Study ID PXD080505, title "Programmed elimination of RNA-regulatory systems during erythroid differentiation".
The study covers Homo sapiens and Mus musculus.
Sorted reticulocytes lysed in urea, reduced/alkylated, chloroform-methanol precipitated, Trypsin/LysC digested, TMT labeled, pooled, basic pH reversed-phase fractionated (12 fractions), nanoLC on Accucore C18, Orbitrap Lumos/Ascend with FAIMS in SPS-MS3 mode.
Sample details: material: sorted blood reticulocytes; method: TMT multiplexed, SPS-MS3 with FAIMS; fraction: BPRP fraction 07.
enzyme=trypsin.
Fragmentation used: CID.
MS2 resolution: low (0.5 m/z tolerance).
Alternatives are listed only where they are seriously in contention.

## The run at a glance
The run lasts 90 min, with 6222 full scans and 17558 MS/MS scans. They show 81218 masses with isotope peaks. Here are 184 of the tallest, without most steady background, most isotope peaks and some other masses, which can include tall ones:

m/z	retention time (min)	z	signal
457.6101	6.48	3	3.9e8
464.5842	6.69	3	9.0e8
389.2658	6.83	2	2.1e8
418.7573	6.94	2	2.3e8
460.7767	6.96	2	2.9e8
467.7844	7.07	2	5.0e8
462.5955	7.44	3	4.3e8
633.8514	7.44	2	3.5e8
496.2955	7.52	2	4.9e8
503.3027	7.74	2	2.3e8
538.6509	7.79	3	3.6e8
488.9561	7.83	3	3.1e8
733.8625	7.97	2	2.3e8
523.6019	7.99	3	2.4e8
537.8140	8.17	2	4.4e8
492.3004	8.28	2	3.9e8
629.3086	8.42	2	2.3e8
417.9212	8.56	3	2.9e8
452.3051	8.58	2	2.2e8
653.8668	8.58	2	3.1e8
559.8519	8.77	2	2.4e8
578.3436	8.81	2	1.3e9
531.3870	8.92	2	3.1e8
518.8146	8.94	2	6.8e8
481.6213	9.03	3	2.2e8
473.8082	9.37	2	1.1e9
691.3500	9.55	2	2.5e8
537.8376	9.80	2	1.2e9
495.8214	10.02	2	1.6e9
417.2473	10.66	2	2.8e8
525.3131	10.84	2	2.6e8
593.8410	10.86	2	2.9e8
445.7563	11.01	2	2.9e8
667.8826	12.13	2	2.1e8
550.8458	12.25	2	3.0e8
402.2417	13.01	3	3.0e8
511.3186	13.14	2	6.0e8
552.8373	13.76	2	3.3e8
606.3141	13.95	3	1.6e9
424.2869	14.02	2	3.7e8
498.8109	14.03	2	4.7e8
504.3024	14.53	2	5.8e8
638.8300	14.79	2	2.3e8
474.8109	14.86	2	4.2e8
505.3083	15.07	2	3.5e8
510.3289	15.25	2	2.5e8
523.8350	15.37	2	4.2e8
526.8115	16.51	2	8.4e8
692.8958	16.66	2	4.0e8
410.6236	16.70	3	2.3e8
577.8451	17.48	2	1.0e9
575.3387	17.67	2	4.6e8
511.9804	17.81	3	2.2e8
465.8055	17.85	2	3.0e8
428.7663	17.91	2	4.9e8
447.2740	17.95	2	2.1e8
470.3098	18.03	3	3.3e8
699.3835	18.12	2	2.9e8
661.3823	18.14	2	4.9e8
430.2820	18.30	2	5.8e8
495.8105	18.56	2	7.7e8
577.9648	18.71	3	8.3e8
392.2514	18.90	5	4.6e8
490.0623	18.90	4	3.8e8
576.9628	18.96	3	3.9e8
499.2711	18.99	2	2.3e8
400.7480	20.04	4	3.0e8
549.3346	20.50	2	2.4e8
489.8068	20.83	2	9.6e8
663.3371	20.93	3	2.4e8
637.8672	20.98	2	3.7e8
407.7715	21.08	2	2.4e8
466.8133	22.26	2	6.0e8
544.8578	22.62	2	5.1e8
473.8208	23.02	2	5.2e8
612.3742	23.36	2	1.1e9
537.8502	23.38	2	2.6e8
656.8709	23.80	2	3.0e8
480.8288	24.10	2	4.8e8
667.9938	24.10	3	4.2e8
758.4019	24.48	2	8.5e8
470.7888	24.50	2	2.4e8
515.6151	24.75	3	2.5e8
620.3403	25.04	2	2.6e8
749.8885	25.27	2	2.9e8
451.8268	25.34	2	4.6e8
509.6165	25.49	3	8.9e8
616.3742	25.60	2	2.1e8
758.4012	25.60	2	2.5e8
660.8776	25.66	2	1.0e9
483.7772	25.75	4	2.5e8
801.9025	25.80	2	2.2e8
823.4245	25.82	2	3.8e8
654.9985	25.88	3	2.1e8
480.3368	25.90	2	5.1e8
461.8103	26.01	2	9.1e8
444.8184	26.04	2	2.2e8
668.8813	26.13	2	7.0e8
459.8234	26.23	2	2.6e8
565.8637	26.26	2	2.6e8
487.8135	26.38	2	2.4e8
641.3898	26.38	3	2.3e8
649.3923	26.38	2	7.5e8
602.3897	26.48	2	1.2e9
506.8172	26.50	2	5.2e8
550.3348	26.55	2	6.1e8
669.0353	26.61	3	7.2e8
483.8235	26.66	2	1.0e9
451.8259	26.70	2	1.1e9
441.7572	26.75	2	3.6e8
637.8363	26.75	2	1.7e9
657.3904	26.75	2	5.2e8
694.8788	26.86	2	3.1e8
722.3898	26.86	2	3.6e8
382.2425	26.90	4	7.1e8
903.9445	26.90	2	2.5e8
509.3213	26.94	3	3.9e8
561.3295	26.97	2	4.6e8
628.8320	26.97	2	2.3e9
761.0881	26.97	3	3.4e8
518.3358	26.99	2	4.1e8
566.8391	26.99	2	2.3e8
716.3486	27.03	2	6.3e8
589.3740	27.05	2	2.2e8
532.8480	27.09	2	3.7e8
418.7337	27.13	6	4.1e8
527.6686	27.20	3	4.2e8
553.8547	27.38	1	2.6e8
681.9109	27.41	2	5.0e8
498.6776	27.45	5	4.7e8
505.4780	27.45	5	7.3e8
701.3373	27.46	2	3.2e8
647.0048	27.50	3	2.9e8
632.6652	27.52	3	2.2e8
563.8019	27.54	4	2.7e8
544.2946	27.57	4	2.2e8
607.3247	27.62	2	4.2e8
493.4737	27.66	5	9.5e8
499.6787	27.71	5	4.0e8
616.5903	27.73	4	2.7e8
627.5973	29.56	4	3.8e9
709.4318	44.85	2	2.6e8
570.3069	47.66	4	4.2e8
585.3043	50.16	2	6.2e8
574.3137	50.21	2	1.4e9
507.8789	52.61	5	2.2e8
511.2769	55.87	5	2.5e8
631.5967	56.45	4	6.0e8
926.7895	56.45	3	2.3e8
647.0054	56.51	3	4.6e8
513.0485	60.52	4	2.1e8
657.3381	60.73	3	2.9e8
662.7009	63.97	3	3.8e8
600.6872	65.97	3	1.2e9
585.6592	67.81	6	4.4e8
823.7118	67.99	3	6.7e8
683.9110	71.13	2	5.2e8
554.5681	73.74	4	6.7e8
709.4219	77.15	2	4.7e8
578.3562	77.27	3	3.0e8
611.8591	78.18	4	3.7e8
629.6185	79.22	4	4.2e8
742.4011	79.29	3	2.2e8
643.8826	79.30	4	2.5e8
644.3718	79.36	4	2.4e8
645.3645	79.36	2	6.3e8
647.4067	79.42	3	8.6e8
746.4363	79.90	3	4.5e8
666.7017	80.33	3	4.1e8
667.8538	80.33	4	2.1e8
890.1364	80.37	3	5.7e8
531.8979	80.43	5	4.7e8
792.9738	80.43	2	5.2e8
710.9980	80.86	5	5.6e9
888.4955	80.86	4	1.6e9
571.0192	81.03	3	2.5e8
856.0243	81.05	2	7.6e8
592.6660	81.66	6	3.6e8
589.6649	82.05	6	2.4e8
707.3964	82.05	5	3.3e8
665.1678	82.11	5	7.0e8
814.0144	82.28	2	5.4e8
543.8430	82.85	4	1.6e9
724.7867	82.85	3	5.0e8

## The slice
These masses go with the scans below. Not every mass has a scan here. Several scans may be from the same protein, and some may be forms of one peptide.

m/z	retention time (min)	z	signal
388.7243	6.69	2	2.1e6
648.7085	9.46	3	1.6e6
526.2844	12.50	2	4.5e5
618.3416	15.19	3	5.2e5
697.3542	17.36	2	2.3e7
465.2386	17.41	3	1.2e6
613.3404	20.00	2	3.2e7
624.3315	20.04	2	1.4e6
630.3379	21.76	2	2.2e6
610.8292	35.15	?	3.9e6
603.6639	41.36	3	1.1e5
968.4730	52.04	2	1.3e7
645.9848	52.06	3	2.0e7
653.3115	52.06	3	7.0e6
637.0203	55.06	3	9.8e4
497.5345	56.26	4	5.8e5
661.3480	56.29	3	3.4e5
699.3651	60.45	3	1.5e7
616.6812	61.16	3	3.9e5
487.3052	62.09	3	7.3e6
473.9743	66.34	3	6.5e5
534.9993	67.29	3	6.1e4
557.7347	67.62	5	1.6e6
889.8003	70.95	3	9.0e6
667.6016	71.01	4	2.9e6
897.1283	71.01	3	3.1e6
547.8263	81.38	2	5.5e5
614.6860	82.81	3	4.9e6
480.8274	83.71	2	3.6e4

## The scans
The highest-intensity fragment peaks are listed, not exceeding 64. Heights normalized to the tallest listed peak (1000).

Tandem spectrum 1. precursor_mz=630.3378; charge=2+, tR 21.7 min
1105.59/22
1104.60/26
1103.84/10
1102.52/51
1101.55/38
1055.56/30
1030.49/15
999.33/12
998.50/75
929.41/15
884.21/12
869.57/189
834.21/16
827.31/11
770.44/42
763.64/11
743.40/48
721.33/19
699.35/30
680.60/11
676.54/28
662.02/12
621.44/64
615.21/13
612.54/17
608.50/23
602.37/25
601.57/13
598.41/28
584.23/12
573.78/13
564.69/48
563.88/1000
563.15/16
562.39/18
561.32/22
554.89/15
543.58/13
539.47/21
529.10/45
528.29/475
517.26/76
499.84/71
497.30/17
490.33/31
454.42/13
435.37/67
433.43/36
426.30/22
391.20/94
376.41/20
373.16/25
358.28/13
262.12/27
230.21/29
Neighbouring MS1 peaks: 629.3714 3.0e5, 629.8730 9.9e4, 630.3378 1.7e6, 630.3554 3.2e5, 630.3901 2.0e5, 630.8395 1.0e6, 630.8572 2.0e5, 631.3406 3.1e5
What each peak is: 262.12: y3, 391.20: y4, 490.33: y5, 561.32: y6, 426.30: b2, 598.41: b4, 699.35: b5, 770.44: b6, 869.57: b7, 998.50: b8, 1055.56: b9, 373.16: y4-H2O, 621.44: parent-H2O 2+, 999.33: b8 iso1
Plausible peptides:
1) (tmt)-PVATTAVEGAD	0.99
From: 26S proteasome non-ATPase regulatory subunit 5 (Psmd5, Q8BJY1)

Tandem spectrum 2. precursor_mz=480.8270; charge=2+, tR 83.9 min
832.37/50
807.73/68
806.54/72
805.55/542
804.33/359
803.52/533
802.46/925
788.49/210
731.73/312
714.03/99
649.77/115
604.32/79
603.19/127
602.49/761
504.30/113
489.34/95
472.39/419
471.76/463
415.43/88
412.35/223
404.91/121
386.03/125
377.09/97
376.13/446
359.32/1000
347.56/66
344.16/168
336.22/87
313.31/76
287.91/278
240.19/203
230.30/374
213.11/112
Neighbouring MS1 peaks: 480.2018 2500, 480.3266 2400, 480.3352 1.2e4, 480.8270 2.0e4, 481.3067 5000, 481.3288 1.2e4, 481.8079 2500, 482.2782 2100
What each peak is: no ion series assigned
Plausible peptides: no peptide assigned

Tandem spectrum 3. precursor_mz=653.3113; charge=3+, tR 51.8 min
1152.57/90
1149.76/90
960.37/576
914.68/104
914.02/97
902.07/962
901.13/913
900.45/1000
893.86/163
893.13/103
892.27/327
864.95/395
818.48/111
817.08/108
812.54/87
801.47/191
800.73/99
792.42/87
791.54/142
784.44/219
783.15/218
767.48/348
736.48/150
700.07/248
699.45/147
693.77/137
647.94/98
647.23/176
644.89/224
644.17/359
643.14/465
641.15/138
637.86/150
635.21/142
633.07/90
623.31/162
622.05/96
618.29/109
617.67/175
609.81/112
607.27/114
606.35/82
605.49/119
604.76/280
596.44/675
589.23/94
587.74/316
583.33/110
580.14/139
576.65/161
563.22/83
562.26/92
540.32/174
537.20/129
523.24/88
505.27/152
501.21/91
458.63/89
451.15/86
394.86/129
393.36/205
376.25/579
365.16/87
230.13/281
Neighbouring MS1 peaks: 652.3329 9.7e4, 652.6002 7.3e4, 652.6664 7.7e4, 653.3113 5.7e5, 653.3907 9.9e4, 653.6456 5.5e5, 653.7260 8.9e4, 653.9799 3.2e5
What each peak is: no ion series assigned
Plausible peptides: unknown

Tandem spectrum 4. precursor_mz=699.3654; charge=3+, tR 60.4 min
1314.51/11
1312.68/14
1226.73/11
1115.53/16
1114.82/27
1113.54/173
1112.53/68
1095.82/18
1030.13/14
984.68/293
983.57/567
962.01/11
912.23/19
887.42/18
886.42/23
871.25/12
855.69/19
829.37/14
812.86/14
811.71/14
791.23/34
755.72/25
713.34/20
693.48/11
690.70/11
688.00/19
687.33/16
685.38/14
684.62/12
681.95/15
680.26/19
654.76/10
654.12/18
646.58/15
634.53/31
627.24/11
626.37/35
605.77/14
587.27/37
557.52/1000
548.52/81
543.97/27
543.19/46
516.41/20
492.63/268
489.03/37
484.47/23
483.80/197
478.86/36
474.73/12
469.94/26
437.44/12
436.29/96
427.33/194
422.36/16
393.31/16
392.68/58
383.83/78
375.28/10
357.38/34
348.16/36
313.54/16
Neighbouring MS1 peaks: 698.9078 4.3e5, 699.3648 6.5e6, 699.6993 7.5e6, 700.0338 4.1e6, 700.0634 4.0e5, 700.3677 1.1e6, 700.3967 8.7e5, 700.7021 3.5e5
What each peak is: 516.41: y4, 587.27: y5, 886.42: y8, 983.57: y9, 1112.53: y10, 626.37: b4, 357.38: b5 2+, 392.68: b6 2+, 436.29: b7 2+, 1113.54: b9, 557.52: b9 2+, 634.53: b11 2+, 755.72: b13 2+, 791.23: b14 2+, 427.33: b7-H2O 2+, 492.63: y9 2+ or b8 2+, 548.52: b9-H2O 2+ or y10-NH3 2+, 627.24: b4 iso1, 984.68: y9 iso1
Plausible peptides:
1) (tmt)-GSDHSASLEPGELAELVR	0.99
From: N-acetylneuraminate-9-phosphate synthase (Nans, Q99J77)

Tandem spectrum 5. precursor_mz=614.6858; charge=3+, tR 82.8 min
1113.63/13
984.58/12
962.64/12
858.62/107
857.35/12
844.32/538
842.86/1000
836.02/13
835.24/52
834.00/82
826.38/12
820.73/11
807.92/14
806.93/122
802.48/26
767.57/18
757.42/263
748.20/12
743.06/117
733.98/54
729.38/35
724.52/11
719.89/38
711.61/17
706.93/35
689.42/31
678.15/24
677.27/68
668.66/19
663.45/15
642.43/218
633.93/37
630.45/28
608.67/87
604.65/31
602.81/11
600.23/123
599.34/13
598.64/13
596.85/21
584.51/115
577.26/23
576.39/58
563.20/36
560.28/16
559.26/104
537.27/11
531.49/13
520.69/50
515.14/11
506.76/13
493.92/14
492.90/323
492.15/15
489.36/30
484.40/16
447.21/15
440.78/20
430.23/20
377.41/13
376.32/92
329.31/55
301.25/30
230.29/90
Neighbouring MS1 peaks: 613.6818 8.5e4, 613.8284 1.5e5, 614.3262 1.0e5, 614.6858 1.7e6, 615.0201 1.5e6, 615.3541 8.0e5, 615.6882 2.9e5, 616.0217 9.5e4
What each peak is: 376.32: y1, 489.36: y2, 576.39: y3, 689.42: y4, 802.48: y5, 642.43: y9 2+, 706.93: y10 2+, 757.42: y11 2+, 329.31: b1, 430.23: b2, 559.26: b3, 630.45: b4, 729.38: b5, 520.69: b7 2+, 677.27: b10 2+, 733.98: b11 2+, 301.25: a1, 608.67: parent-H2O 3+, 377.41: y1 iso1, 560.28: b3 iso1
Plausible peptides:
1) (tmt)-VTEAVEC(cam)LLSLK(tmt) + a sodium ion in place of a proton (+21.982 Da) (site open)	0.90
From: Bifunctional glutamate/proline--tRNA ligase (Eprs1, Q8CGC7)

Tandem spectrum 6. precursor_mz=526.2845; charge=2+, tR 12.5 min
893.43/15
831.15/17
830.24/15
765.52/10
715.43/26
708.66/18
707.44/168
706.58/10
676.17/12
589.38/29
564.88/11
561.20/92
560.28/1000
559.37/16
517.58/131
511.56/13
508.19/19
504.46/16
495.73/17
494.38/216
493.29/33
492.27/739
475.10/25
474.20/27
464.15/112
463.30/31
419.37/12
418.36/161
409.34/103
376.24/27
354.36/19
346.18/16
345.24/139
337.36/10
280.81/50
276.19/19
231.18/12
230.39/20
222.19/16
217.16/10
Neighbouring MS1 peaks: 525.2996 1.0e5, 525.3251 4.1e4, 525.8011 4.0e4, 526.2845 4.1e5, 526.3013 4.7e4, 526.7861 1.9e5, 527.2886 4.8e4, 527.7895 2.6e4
What each peak is: 376.24: y1, 463.30: y2, 560.28: y3, 707.44: y4, 418.36: y5 2+, 345.24: b3, 492.27: b4, 589.38: b5, 409.34: y5-H2O 2+, 474.20: b4-H2O, 464.15: a4, 517.58: parent-H2O 2+, 493.29: b4 iso1, 561.20: y3 iso1
Plausible peptides:
1) SEQFPSK(tmt)	0.99
From: Programmed cell death protein 2 (Pdcd2, P46718)

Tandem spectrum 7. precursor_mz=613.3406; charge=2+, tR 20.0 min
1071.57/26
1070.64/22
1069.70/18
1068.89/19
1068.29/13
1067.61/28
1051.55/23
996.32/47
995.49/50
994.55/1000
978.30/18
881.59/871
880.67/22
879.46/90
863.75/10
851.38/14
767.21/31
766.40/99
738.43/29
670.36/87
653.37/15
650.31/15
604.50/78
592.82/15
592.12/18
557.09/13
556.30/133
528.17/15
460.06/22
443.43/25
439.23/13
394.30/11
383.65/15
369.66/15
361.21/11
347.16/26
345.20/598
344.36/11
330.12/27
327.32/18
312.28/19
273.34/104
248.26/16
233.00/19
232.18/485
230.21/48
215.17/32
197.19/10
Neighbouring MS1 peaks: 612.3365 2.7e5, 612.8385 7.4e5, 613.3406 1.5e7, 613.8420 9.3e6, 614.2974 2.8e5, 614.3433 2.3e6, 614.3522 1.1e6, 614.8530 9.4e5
What each peak is: 232.18: y2, 347.16: y3, 670.36: y6, 881.59: y8, 345.20: b1, 556.30: b3, 766.40: b5, 879.46: b6, 994.55: b7, 1051.55: b8, 215.17: y2-NH3, 330.12: y3-NH3, 738.43: a5, 604.50: parent-H2O 2+, 767.21: b5 iso1, 995.49: b7 iso1
Plausible peptides:
1) (tmt)-DPNPIIDGR	0.99
From: RNA-binding protein 38 (Rbm38, Q62176) (or a close relative)

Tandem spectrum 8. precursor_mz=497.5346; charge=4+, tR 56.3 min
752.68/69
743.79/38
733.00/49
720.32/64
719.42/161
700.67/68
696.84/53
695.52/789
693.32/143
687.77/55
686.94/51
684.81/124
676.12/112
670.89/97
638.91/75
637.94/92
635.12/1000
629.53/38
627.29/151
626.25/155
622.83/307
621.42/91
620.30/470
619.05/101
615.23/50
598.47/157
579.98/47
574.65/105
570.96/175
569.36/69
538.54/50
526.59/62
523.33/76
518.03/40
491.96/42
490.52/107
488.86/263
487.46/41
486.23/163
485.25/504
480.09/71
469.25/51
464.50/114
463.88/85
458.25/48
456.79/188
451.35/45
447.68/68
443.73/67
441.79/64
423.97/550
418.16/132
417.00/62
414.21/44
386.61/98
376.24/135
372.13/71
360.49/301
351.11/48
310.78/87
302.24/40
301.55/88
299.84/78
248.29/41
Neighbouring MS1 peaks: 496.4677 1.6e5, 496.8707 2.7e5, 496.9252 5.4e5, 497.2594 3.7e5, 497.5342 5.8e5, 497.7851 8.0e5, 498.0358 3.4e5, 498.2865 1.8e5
What each peak is: 376.24: y1, 523.33: y2, 620.30: y3, 310.78: y3 2+, 719.42: y4, 360.49: y4 2+, 695.52: y9 2+, 372.13: b2, 485.25: b3, 598.47: b4, 570.96: b8 2+, 635.12: b9 2+, 684.81: b10 2+, 733.00: b11 2+, 486.23: b3 iso1, 621.42: y3 iso1, 720.32: y4 iso1
Plausible peptides:
1) (tmt)-AALLNQHYQVN(-nh3)FK(tmt)	0.90
From: Bifunctional glutamate/proline--tRNA ligase (Eprs1, Q8CGC7)

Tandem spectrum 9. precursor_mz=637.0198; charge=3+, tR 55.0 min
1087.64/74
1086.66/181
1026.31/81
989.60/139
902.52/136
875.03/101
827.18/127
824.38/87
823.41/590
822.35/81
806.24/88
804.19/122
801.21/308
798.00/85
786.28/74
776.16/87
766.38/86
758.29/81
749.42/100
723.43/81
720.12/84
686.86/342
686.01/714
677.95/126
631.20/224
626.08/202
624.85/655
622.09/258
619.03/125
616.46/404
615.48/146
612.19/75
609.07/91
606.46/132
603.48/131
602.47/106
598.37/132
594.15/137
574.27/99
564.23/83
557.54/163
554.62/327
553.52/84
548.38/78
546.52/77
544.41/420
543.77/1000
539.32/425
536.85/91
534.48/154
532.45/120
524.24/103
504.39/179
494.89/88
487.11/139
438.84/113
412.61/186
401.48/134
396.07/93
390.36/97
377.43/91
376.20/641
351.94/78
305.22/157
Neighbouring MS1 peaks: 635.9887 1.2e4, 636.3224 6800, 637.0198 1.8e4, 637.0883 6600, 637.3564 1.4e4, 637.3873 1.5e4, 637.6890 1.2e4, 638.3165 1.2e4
What each peak is: 376.20: y1, 539.32: y2, 801.21: y4, 902.52: y5, 1086.66: y7, 543.77: y7 2+, 594.15: y8 2+, 776.16: y11 2+, 305.22: b3 2+, 823.41: b5, 504.39: b7 2+, 554.62: b8 2+, 612.19: b9 2+, 686.01: b10 2+, 603.48: b9-H2O 2+, 989.60: y6 or b7-H2O, 631.20: parent-H2O 3+, 824.38: b5 iso1, 1087.64: y7 iso1
Plausible peptides:
1) (tmt)-EIHLTPSTDFYK(tmt)	0.99
From: Protein transport protein Sec24A (Sec24a, Q3U2P1)

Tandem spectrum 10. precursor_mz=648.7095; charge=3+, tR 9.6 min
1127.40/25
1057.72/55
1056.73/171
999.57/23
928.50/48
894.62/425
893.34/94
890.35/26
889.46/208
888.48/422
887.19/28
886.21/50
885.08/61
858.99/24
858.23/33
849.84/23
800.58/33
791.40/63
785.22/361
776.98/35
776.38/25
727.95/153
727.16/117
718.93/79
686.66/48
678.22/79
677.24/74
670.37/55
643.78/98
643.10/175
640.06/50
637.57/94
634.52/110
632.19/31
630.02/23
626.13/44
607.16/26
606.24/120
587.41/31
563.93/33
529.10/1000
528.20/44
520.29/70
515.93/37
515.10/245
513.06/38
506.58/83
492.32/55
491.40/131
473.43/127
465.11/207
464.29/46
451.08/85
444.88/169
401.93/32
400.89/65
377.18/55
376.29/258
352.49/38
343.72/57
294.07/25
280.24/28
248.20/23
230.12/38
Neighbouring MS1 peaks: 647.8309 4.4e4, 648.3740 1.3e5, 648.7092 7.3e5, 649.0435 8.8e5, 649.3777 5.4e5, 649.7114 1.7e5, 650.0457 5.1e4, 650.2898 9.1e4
What each peak is: 376.29: y1, 491.40: y2, 606.24: y3, 677.24: y4, 791.40: y5, 888.48: y6, 444.88: y6 2+, 630.02: y9 2+, 587.41: b1, 686.66: b2, 800.58: b3, 928.50: b4, 465.11: b4 2+, 1056.73: b5, 529.10: b5 2+, 634.52: b7 2+, 785.22: b10 2+, 473.43: y2-H2O, 643.10: parent-H2O 3+, 377.18: y1 iso1, 492.32: y2 iso1, 607.16: y3 iso1, 889.46: y6 iso1, 1057.72: b5 iso1
Plausible peptides:
1) (tmt)-K(tmt)VNQQPNAN(deam)DK(tmt)	0.95
From: Ubiquitin carboxyl-terminal hydrolase 14 (Usp14, Q9JMA1)

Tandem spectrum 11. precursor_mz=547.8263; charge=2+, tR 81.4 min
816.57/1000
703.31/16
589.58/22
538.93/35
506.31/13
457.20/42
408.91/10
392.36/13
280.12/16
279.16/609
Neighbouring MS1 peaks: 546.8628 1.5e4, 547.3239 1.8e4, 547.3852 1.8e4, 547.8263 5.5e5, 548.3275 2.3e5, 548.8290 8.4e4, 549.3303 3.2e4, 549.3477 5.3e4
What each peak is: 279.16: y2, 392.36: y3, 589.58: b3, 816.57: b6, 538.93: parent-H2O 2+
Plausible peptides:
1) (tmt)-IFVGGLPY	0.85
2) other	0.15
From: RNA-binding protein 38 (Rbm38, Q62176) (or a close relative)

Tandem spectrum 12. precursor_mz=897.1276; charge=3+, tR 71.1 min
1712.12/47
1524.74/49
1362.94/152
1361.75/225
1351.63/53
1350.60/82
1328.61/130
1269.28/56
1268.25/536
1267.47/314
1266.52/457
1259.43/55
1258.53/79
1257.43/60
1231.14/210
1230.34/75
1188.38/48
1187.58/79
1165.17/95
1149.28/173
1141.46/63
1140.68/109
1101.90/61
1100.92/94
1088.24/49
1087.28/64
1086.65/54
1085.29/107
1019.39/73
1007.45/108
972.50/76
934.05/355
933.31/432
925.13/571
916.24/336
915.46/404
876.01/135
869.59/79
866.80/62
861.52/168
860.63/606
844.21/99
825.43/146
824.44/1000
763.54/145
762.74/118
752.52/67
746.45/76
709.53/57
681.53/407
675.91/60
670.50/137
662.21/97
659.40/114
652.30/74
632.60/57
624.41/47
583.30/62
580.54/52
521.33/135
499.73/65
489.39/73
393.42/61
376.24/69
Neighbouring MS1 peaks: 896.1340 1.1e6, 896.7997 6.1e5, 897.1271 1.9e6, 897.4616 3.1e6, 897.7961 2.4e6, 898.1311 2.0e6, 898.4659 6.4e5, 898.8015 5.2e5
What each peak is: 376.24: y1, 489.39: y2, 659.40: y4, 746.45: y5, 860.63: y6, 1361.75: y11, 681.53: y11 2+, 1524.74: y12, 762.74: y12 2+, 869.59: y14 2+, 933.31: y15 2+, 1019.39: y17 2+, 1085.29: y18 2+, 1149.28: y19 2+, 521.33: b2, 652.30: b3, 824.44: b5, 583.30: b8 2+, 1328.61: b9, 915.46: b14 2+, 972.50: b15 2+, 1100.92: b18 2+, 825.43: b5 iso1, 861.52: y6 iso1, 1362.94: y11 iso1
Plausible peptides:
1) (tmt)-YQMGDQNVYPGPIDNSGLLK(tmt) with a sodium ion in place of a proton (+21.982 Da); the site is not settled	0.90
From: Ubiquitin carboxyl-terminal hydrolase 15 (Usp15, Q8R5H1)

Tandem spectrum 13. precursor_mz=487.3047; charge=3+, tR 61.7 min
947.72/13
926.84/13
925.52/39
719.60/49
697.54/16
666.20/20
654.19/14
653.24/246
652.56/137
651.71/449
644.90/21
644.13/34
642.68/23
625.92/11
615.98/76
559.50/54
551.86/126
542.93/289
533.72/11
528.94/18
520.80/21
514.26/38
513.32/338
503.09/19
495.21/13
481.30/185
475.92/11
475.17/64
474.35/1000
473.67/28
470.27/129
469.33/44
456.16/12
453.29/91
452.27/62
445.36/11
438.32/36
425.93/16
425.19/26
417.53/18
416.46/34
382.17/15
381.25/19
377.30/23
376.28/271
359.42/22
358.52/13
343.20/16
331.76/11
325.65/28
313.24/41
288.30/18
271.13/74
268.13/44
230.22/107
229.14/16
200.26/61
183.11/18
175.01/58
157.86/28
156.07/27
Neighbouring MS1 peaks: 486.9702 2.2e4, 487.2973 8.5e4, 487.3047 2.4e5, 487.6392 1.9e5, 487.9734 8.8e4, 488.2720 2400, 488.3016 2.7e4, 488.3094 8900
What each peak is: no ion series assigned
Plausible peptides: no confident match

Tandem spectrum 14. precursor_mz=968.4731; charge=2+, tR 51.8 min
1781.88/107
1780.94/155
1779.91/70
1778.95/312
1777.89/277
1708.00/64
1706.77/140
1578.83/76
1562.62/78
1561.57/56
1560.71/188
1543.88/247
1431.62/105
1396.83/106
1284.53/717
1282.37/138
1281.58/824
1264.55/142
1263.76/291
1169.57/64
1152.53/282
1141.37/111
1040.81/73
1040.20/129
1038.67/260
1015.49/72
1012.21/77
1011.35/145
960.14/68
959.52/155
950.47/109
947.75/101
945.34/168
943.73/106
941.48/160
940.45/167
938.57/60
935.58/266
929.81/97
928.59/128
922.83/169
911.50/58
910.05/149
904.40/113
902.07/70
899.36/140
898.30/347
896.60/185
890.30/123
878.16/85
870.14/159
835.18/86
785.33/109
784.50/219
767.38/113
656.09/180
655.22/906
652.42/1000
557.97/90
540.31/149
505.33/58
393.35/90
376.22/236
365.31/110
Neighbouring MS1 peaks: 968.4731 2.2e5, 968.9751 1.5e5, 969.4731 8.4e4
What each peak is: 376.22: y1, 505.33: y2, 652.42: y3, 767.38: y4, 896.60: y5, 1038.67: y7, 1281.58: y9, 1396.83: y10, 1543.88: y11, 393.35: b1, 540.31: b2, 655.22: b3, 784.50: b4, 898.30: b5, 1169.57: b8, 1284.53: b9, 1431.62: b10, 1560.71: b11, 950.47: y6-NH3, 365.31: a1, 1152.53: y8 or b8-NH3, 959.52: parent-H2O 2+, 656.09: b3 iso1, 785.33: b4 iso1, 899.36: b5 iso1, 1561.57: b11 iso1
Plausible peptides:
1) (tmt)-YFDENAAEDFEK(tmt)	0.99
From: Ubiquitin carboxyl-terminal hydrolase 15 (Usp15, Q8R5H1)

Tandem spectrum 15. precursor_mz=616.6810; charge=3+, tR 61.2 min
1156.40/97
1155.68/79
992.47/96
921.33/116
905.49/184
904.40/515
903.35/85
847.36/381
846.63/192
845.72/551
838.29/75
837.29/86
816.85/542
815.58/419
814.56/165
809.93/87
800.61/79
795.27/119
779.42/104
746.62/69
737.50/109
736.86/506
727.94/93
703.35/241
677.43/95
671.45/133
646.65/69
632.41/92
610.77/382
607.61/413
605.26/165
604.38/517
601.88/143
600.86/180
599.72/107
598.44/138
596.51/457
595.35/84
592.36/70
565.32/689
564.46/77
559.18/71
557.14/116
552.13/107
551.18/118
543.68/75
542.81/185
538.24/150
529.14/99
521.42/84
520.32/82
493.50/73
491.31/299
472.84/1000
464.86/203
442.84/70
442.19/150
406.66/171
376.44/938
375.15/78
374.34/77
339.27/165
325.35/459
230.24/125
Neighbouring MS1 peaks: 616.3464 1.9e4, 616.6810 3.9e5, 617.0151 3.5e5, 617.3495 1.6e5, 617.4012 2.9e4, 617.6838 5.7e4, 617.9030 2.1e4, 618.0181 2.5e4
What each peak is: no ion series assigned
Plausible peptides: unknown

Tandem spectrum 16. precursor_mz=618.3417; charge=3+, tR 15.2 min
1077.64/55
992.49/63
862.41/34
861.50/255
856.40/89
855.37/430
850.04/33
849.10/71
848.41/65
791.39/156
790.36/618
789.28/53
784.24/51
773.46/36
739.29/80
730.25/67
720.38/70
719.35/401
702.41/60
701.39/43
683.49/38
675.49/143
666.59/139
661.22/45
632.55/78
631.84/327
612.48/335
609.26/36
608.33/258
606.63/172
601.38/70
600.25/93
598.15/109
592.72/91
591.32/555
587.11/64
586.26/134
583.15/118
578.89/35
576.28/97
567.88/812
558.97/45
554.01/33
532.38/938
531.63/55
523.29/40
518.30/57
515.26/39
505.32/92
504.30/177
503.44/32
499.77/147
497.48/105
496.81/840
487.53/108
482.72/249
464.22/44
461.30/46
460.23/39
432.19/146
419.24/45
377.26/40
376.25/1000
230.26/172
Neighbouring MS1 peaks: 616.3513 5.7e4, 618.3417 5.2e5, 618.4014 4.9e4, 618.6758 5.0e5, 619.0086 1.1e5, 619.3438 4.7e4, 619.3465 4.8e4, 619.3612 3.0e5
What each peak is: 376.25: y1, 504.30: y2, 591.32: y3, 719.35: y4, 790.36: y5, 861.50: y6, 499.77: y7 2+, 586.26: b3, 784.24: b5, 855.37: b6, 992.49: b7, 496.81: b7 2+, 532.38: b8 2+, 567.88: b9 2+, 631.84: b10 2+, 675.49: b11 2+, 739.29: b12 2+, 701.39: y4-H2O, 702.41: y4-NH3, 773.46: y5-NH3, 419.24: b6-H2O 2+, 523.29: b8-H2O 2+, 612.48: parent-H2O 3+, 377.26: y1 iso1, 587.11: b3 iso1, 720.38: y4 iso1, 791.39: y5 iso1, 856.40: b6 iso1, 862.41: y6 iso1
Plausible peptides:
1) (tmt)-PQMPTAHAAQSQK(tmt)	0.99
From: Ubiquitin-associated protein 2 (Ubap2, Q91VX2)

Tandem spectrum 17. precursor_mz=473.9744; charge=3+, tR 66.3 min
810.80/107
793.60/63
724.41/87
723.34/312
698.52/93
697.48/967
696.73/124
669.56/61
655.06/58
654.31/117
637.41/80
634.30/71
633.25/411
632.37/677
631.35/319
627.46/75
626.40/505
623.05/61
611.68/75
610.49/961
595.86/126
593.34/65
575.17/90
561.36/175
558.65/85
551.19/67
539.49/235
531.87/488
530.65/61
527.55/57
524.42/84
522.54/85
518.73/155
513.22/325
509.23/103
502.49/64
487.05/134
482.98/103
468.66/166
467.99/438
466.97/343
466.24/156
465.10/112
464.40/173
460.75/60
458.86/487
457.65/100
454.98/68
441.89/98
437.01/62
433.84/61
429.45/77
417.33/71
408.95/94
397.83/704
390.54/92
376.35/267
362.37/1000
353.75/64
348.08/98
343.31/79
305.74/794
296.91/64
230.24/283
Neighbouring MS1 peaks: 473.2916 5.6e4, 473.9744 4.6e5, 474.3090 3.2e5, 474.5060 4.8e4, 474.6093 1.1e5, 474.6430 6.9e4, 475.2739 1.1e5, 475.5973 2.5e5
What each peak is: 376.35: y1, 610.49: y3, 305.74: y3 2+, 723.34: y4, 362.37: y4 2+, 397.83: y5 2+, 482.98: y7 2+, 539.49: y8 2+, 343.31: b1, 626.40: b4, 697.48: b5, 593.34: y3-NH3, 513.22: y2 or b3, 467.99: parent-H2O 3+, 611.68: y3 iso1, 627.46: b4 iso1, 698.52: b5 iso1, 724.41: y4 iso1
Plausible peptides:
1) (tmt)-LIGLALD(-h2o)HK(tmt)	0.90
From: Large neutral amino acids transporter small subunit 3 (Slc43a1, Q8BSM7)

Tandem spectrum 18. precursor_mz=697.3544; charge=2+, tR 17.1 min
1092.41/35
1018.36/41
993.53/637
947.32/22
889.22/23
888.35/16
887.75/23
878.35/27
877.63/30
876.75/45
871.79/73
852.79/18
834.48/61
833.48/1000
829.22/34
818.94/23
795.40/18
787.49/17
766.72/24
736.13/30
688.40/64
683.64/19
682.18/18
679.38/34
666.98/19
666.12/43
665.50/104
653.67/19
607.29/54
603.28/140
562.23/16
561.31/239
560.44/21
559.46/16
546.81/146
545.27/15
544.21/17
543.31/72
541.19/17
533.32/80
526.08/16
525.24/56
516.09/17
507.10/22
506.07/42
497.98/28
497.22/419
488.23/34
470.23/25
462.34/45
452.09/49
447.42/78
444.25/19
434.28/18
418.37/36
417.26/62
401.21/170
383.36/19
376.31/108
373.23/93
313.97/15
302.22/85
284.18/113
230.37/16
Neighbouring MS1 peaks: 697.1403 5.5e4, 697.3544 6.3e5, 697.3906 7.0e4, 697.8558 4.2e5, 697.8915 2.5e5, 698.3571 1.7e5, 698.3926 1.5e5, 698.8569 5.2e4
What each peak is: 376.31: y1, 447.42: y2, 607.29: y3, 833.48: y5, 417.26: y5 2+, 993.53: y6, 497.22: y6 2+, 546.81: y7 2+, 603.28: y8 2+, 302.22: b3, 401.21: b4, 561.31: b5, 947.32: b8, 1018.36: b9, 284.18: b3-H2O, 543.31: b5-H2O, 373.23: a4, 533.32: a5, 688.40: parent-H2O 2+, 544.21: b5-H2O iso1, 562.23: b5 iso1, 834.48: y5 iso1
Plausible peptides:
1) STLVC(cam)PEC(cam)AK(tmt)	0.99
From: Ubiquitin carboxyl-terminal hydrolase 15 (Usp15, Q8R5H1) (or a close relative)

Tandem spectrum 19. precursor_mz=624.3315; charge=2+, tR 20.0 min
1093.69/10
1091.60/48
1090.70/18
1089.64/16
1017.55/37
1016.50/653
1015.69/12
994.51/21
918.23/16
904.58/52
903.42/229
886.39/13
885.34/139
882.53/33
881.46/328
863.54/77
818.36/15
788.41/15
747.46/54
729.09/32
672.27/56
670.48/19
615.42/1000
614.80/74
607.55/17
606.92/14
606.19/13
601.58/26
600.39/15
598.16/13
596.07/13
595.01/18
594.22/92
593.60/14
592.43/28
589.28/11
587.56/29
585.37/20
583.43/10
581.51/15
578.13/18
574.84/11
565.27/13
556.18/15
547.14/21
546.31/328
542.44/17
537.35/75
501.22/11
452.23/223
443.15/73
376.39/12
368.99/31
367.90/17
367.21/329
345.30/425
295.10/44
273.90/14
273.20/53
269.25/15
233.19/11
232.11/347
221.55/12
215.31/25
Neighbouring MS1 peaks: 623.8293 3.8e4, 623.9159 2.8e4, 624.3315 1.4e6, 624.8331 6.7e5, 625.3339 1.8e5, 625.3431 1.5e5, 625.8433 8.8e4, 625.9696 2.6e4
What each peak is: no ion series assigned
Plausible peptides: no peptide assigned

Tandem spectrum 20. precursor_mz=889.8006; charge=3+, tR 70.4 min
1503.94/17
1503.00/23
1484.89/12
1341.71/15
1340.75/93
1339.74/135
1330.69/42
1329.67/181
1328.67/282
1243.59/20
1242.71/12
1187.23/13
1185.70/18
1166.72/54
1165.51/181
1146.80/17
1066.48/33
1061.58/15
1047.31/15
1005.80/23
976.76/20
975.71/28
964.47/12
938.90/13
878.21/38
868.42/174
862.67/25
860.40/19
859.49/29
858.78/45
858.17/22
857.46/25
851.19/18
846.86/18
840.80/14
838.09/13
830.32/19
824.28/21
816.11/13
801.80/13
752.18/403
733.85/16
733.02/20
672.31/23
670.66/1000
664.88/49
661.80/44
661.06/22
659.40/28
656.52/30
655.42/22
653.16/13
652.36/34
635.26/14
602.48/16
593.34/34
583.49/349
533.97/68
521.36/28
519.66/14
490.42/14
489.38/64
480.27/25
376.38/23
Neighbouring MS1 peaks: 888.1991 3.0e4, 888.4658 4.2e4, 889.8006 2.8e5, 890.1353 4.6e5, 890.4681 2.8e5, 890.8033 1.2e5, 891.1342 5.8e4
Compared with scan 12, this peptide measures about 21.98 Da lighter. The peaks in common include that scan's b2, b3, b5, b8 2+, b9, y1, y2 and y4. Shifted by that mass, divided by the ion's charge: scan 12's y11 to 1339.74, y11 2+ to 670.66, y12 to 1503.00, y12 2+ to 752.18, y14 2+ to 858.78.
What each peak is: 376.38: y1, 489.38: y2, 659.40: y4, 975.71: y7, 593.34: y9 2+, 1242.71: y10, 1339.74: y11, 670.66: y11 2+, 1503.00: y12, 752.18: y12 2+, 858.78: y14 2+, 521.36: b2, 652.36: b3, 824.28: b5, 1066.48: b7, 1165.51: b8, 583.49: b8 2+, 1328.67: b9, 733.02: b11-H2O 2+, 490.42: y2 iso1, 976.76: y7 iso1, 1329.67: b9 iso1, 1340.75: y11 iso1, 1503.94: y12 iso1
Plausible peptides:
1) (tmt)-YQMGDQNVYPGPIDNSGLLK(tmt)	0.99
From: Ubiquitin carboxyl-terminal hydrolase 15 (Usp15, Q8R5H1)

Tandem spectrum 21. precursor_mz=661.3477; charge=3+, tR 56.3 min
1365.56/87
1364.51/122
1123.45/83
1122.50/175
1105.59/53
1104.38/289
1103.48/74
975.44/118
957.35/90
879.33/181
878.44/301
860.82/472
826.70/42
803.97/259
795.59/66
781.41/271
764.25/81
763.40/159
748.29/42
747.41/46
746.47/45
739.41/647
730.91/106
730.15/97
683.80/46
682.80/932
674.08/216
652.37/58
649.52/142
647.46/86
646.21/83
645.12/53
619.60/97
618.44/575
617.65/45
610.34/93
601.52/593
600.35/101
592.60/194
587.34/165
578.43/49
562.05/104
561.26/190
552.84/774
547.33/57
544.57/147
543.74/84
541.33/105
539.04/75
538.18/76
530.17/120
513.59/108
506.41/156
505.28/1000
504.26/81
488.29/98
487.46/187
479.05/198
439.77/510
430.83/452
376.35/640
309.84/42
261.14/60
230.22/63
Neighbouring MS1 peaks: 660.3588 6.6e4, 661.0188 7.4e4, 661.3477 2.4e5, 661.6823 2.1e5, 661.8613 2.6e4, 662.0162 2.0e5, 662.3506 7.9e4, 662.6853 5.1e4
What each peak is: 376.35: y1, 505.28: y2, 618.44: y3, 309.84: y3 2+, 781.41: y4, 878.44: y5, 439.77: y5 2+, 513.59: y6 2+, 1122.50: y7, 530.17: b4, 645.12: b5, 430.83: b7 2+, 957.35: b8, 479.05: b8 2+, 1104.38: b9, 552.84: b9 2+, 601.52: b10 2+, 1364.51: b11, 682.80: b11 2+, 739.41: b12 2+, 803.97: b13 2+, 600.35: y3-H2O, 763.40: y4-H2O, 543.74: b9-H2O 2+, 506.41: y2 iso1, 619.60: y3 iso1, 764.25: y4-H2O iso1, 879.33: y5 iso1, 1123.45: y7 iso1, 1365.56: b11 iso1
Plausible peptides:
1) (tmt)-VGSGDTNN(-nh3)FPYLEK(tmt)	0.70
2) (tmt)-VGSGDTN(-nh3)NFPYLEK(tmt)	0.05
3) other	0.25
The doubt is over which residue is modified.
From: N-acetylneuraminate-9-phosphate synthase (Nans, Q99J77), if the peptide is right

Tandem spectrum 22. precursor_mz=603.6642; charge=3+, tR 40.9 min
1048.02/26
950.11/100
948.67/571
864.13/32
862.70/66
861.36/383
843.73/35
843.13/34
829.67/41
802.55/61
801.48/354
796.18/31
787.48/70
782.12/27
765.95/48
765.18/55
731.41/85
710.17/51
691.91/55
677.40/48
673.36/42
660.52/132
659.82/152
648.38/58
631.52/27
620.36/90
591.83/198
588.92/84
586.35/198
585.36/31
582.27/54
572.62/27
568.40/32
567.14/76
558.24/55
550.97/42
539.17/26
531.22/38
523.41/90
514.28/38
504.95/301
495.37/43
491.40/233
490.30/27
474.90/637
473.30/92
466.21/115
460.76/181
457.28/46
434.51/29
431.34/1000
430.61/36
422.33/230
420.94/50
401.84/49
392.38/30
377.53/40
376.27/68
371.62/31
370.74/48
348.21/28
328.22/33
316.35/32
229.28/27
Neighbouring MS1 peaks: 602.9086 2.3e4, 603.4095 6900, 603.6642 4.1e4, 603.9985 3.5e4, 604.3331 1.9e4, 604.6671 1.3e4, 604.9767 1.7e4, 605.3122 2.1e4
What each peak is: 376.27: y1, 491.40: y2, 620.36: y3, 677.40: y4, 861.36: y6, 431.34: y6 2+, 504.95: y7 2+, 473.30: b3, 586.35: b4, 673.36: b5, 801.48: b6, 948.67: b7, 474.90: b7 2+, 523.41: b8 2+, 422.33: y6-H2O 2+, 568.40: b4-H2O, 659.82: b11 2+ or y10-H2O 2+, 802.55: b6 iso1
Plausible peptides:
1) (tmt)-VGSLSQFPSGEDK(tmt)	0.99
From: Nuclear receptor coactivator 4 (Ncoa4, Q5U4H9)

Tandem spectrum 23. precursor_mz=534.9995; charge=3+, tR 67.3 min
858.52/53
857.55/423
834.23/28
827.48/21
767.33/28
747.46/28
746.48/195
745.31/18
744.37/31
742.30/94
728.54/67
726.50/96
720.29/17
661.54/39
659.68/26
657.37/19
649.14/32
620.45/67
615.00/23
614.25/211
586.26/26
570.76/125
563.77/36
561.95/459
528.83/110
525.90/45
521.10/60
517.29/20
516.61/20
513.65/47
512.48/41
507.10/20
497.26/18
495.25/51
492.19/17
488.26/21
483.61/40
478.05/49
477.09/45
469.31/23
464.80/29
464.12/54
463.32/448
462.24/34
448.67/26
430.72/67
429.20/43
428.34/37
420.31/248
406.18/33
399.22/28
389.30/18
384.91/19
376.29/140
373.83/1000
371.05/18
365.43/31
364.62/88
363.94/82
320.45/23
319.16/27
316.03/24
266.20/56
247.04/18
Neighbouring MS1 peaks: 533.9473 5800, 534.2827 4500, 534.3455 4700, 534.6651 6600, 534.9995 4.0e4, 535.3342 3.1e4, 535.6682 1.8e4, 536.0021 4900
What each peak is: 376.29: y1, 463.32: y2, 746.48: y5, 373.83: y5 2+, 744.37: b5, 857.55: b6, 570.76: b9 2+, 614.25: b10 2+, 726.50: b5-H2O, 363.94: b5-H2O 2+, 420.31: b6-H2O 2+, 561.95: b9-H2O 2+, 464.12: y2 iso1, 745.31: b5 iso1, 747.46: y5 iso1, 858.52: b6 iso1
Plausible peptides:
1) (tmt)-LNSLSIPSVSK(tmt)	0.99
From: Guided entry of tail-anchored proteins factor CAMLG (Camlg, P49070)

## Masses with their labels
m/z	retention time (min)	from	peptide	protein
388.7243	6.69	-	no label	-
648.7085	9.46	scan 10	(tmt)-K(tmt)VNQQPNAN(deam)DK(tmt)	Usp14
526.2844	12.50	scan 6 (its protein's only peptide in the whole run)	SEQFPSK(tmt)	Pdcd2 (rests on one peptide)
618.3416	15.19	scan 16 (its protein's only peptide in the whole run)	(tmt)-PQMPTAHAAQSQK(tmt)	Ubap2 (rests on one peptide)
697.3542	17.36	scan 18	STLVC(cam)PEC(cam)AK(tmt)	Usp15 (or a close relative)
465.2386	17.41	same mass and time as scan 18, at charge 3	STLVC(cam)PEC(cam)AK(tmt)	Usp15 (or a close relative)
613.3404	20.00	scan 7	(tmt)-DPNPIIDGR	Rbm38 (or a close relative)
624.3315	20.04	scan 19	no label	-
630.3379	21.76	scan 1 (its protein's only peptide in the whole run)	(tmt)-PVATTAVEGAD	Psmd5 (rests on one peptide)
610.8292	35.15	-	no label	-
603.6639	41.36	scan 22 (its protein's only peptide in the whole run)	(tmt)-VGSLSQFPSGEDK(tmt)	Ncoa4 (rests on one peptide)
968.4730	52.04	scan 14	(tmt)-YFDENAAEDFEK(tmt)	Usp15
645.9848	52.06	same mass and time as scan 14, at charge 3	(tmt)-YFDENAAEDFEK(tmt)	Usp15
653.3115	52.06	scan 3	no label	-
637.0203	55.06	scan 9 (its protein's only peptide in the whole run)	(tmt)-EIHLTPSTDFYK(tmt)	Sec24a (rests on one peptide)
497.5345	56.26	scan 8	(tmt)-AALLNQHYQVN(-nh3)FK(tmt)	Eprs1
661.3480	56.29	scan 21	(tmt)-VGSGDTNN(-nh3)FPYLEK(tmt) (uncertain)	Nans, if the peptide is right
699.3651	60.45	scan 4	(tmt)-GSDHSASLEPGELAELVR	Nans
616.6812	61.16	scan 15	no label	-
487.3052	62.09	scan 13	no label	-
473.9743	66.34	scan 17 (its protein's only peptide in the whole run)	(tmt)-LIGLALD(-h2o)HK(tmt)	Slc43a1 (rests on one peptide)
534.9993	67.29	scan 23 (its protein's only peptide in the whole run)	(tmt)-LNSLSIPSVSK(tmt)	Camlg (rests on one peptide)
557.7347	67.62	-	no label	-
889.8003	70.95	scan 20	(tmt)-YQMGDQNVYPGPIDNSGLLK(tmt)	Usp15
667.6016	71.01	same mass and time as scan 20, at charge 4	(tmt)-YQMGDQNVYPGPIDNSGLLK(tmt)	Usp15
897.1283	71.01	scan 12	(tmt)-YQMGDQNVYPGPIDNSGLLK(tmt) and a sodium ion in place of a proton (+21.982 Da), position not fixed by the fragments	Usp15
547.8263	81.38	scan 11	(tmt)-IFVGGLPY	Rbm38 (or a close relative)
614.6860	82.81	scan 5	(tmt)-VTEAVEC(cam)LLSLK(tmt) with a sodium ion in place of a proton (+21.982 Da); the site is not settled	Eprs1
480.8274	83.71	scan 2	no label	-

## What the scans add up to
- Scans 5 and 8: 2 peptides of Bifunctional glutamate/proline--tRNA ligase (Eprs1, Q8CGC7). These scans cover residues 217-229 and 850-861 of its 1512 residues.
- Scans 7 and 11: 2 peptides of RNA-binding protein 38 (Rbm38, Q62176). These scans cover residues 34-41 and 92-100 of its 237 residues. Each could also come from a close relative.
- Scans 12, 14, 18 and 20: 3 peptides of Ubiquitin carboxyl-terminal hydrolase 15 (Usp15, Q8R5H1). These scans cover residues 53-72, 444-453 and 761-772 of its 981 residues. 1 of the peptides could also come from a close relative.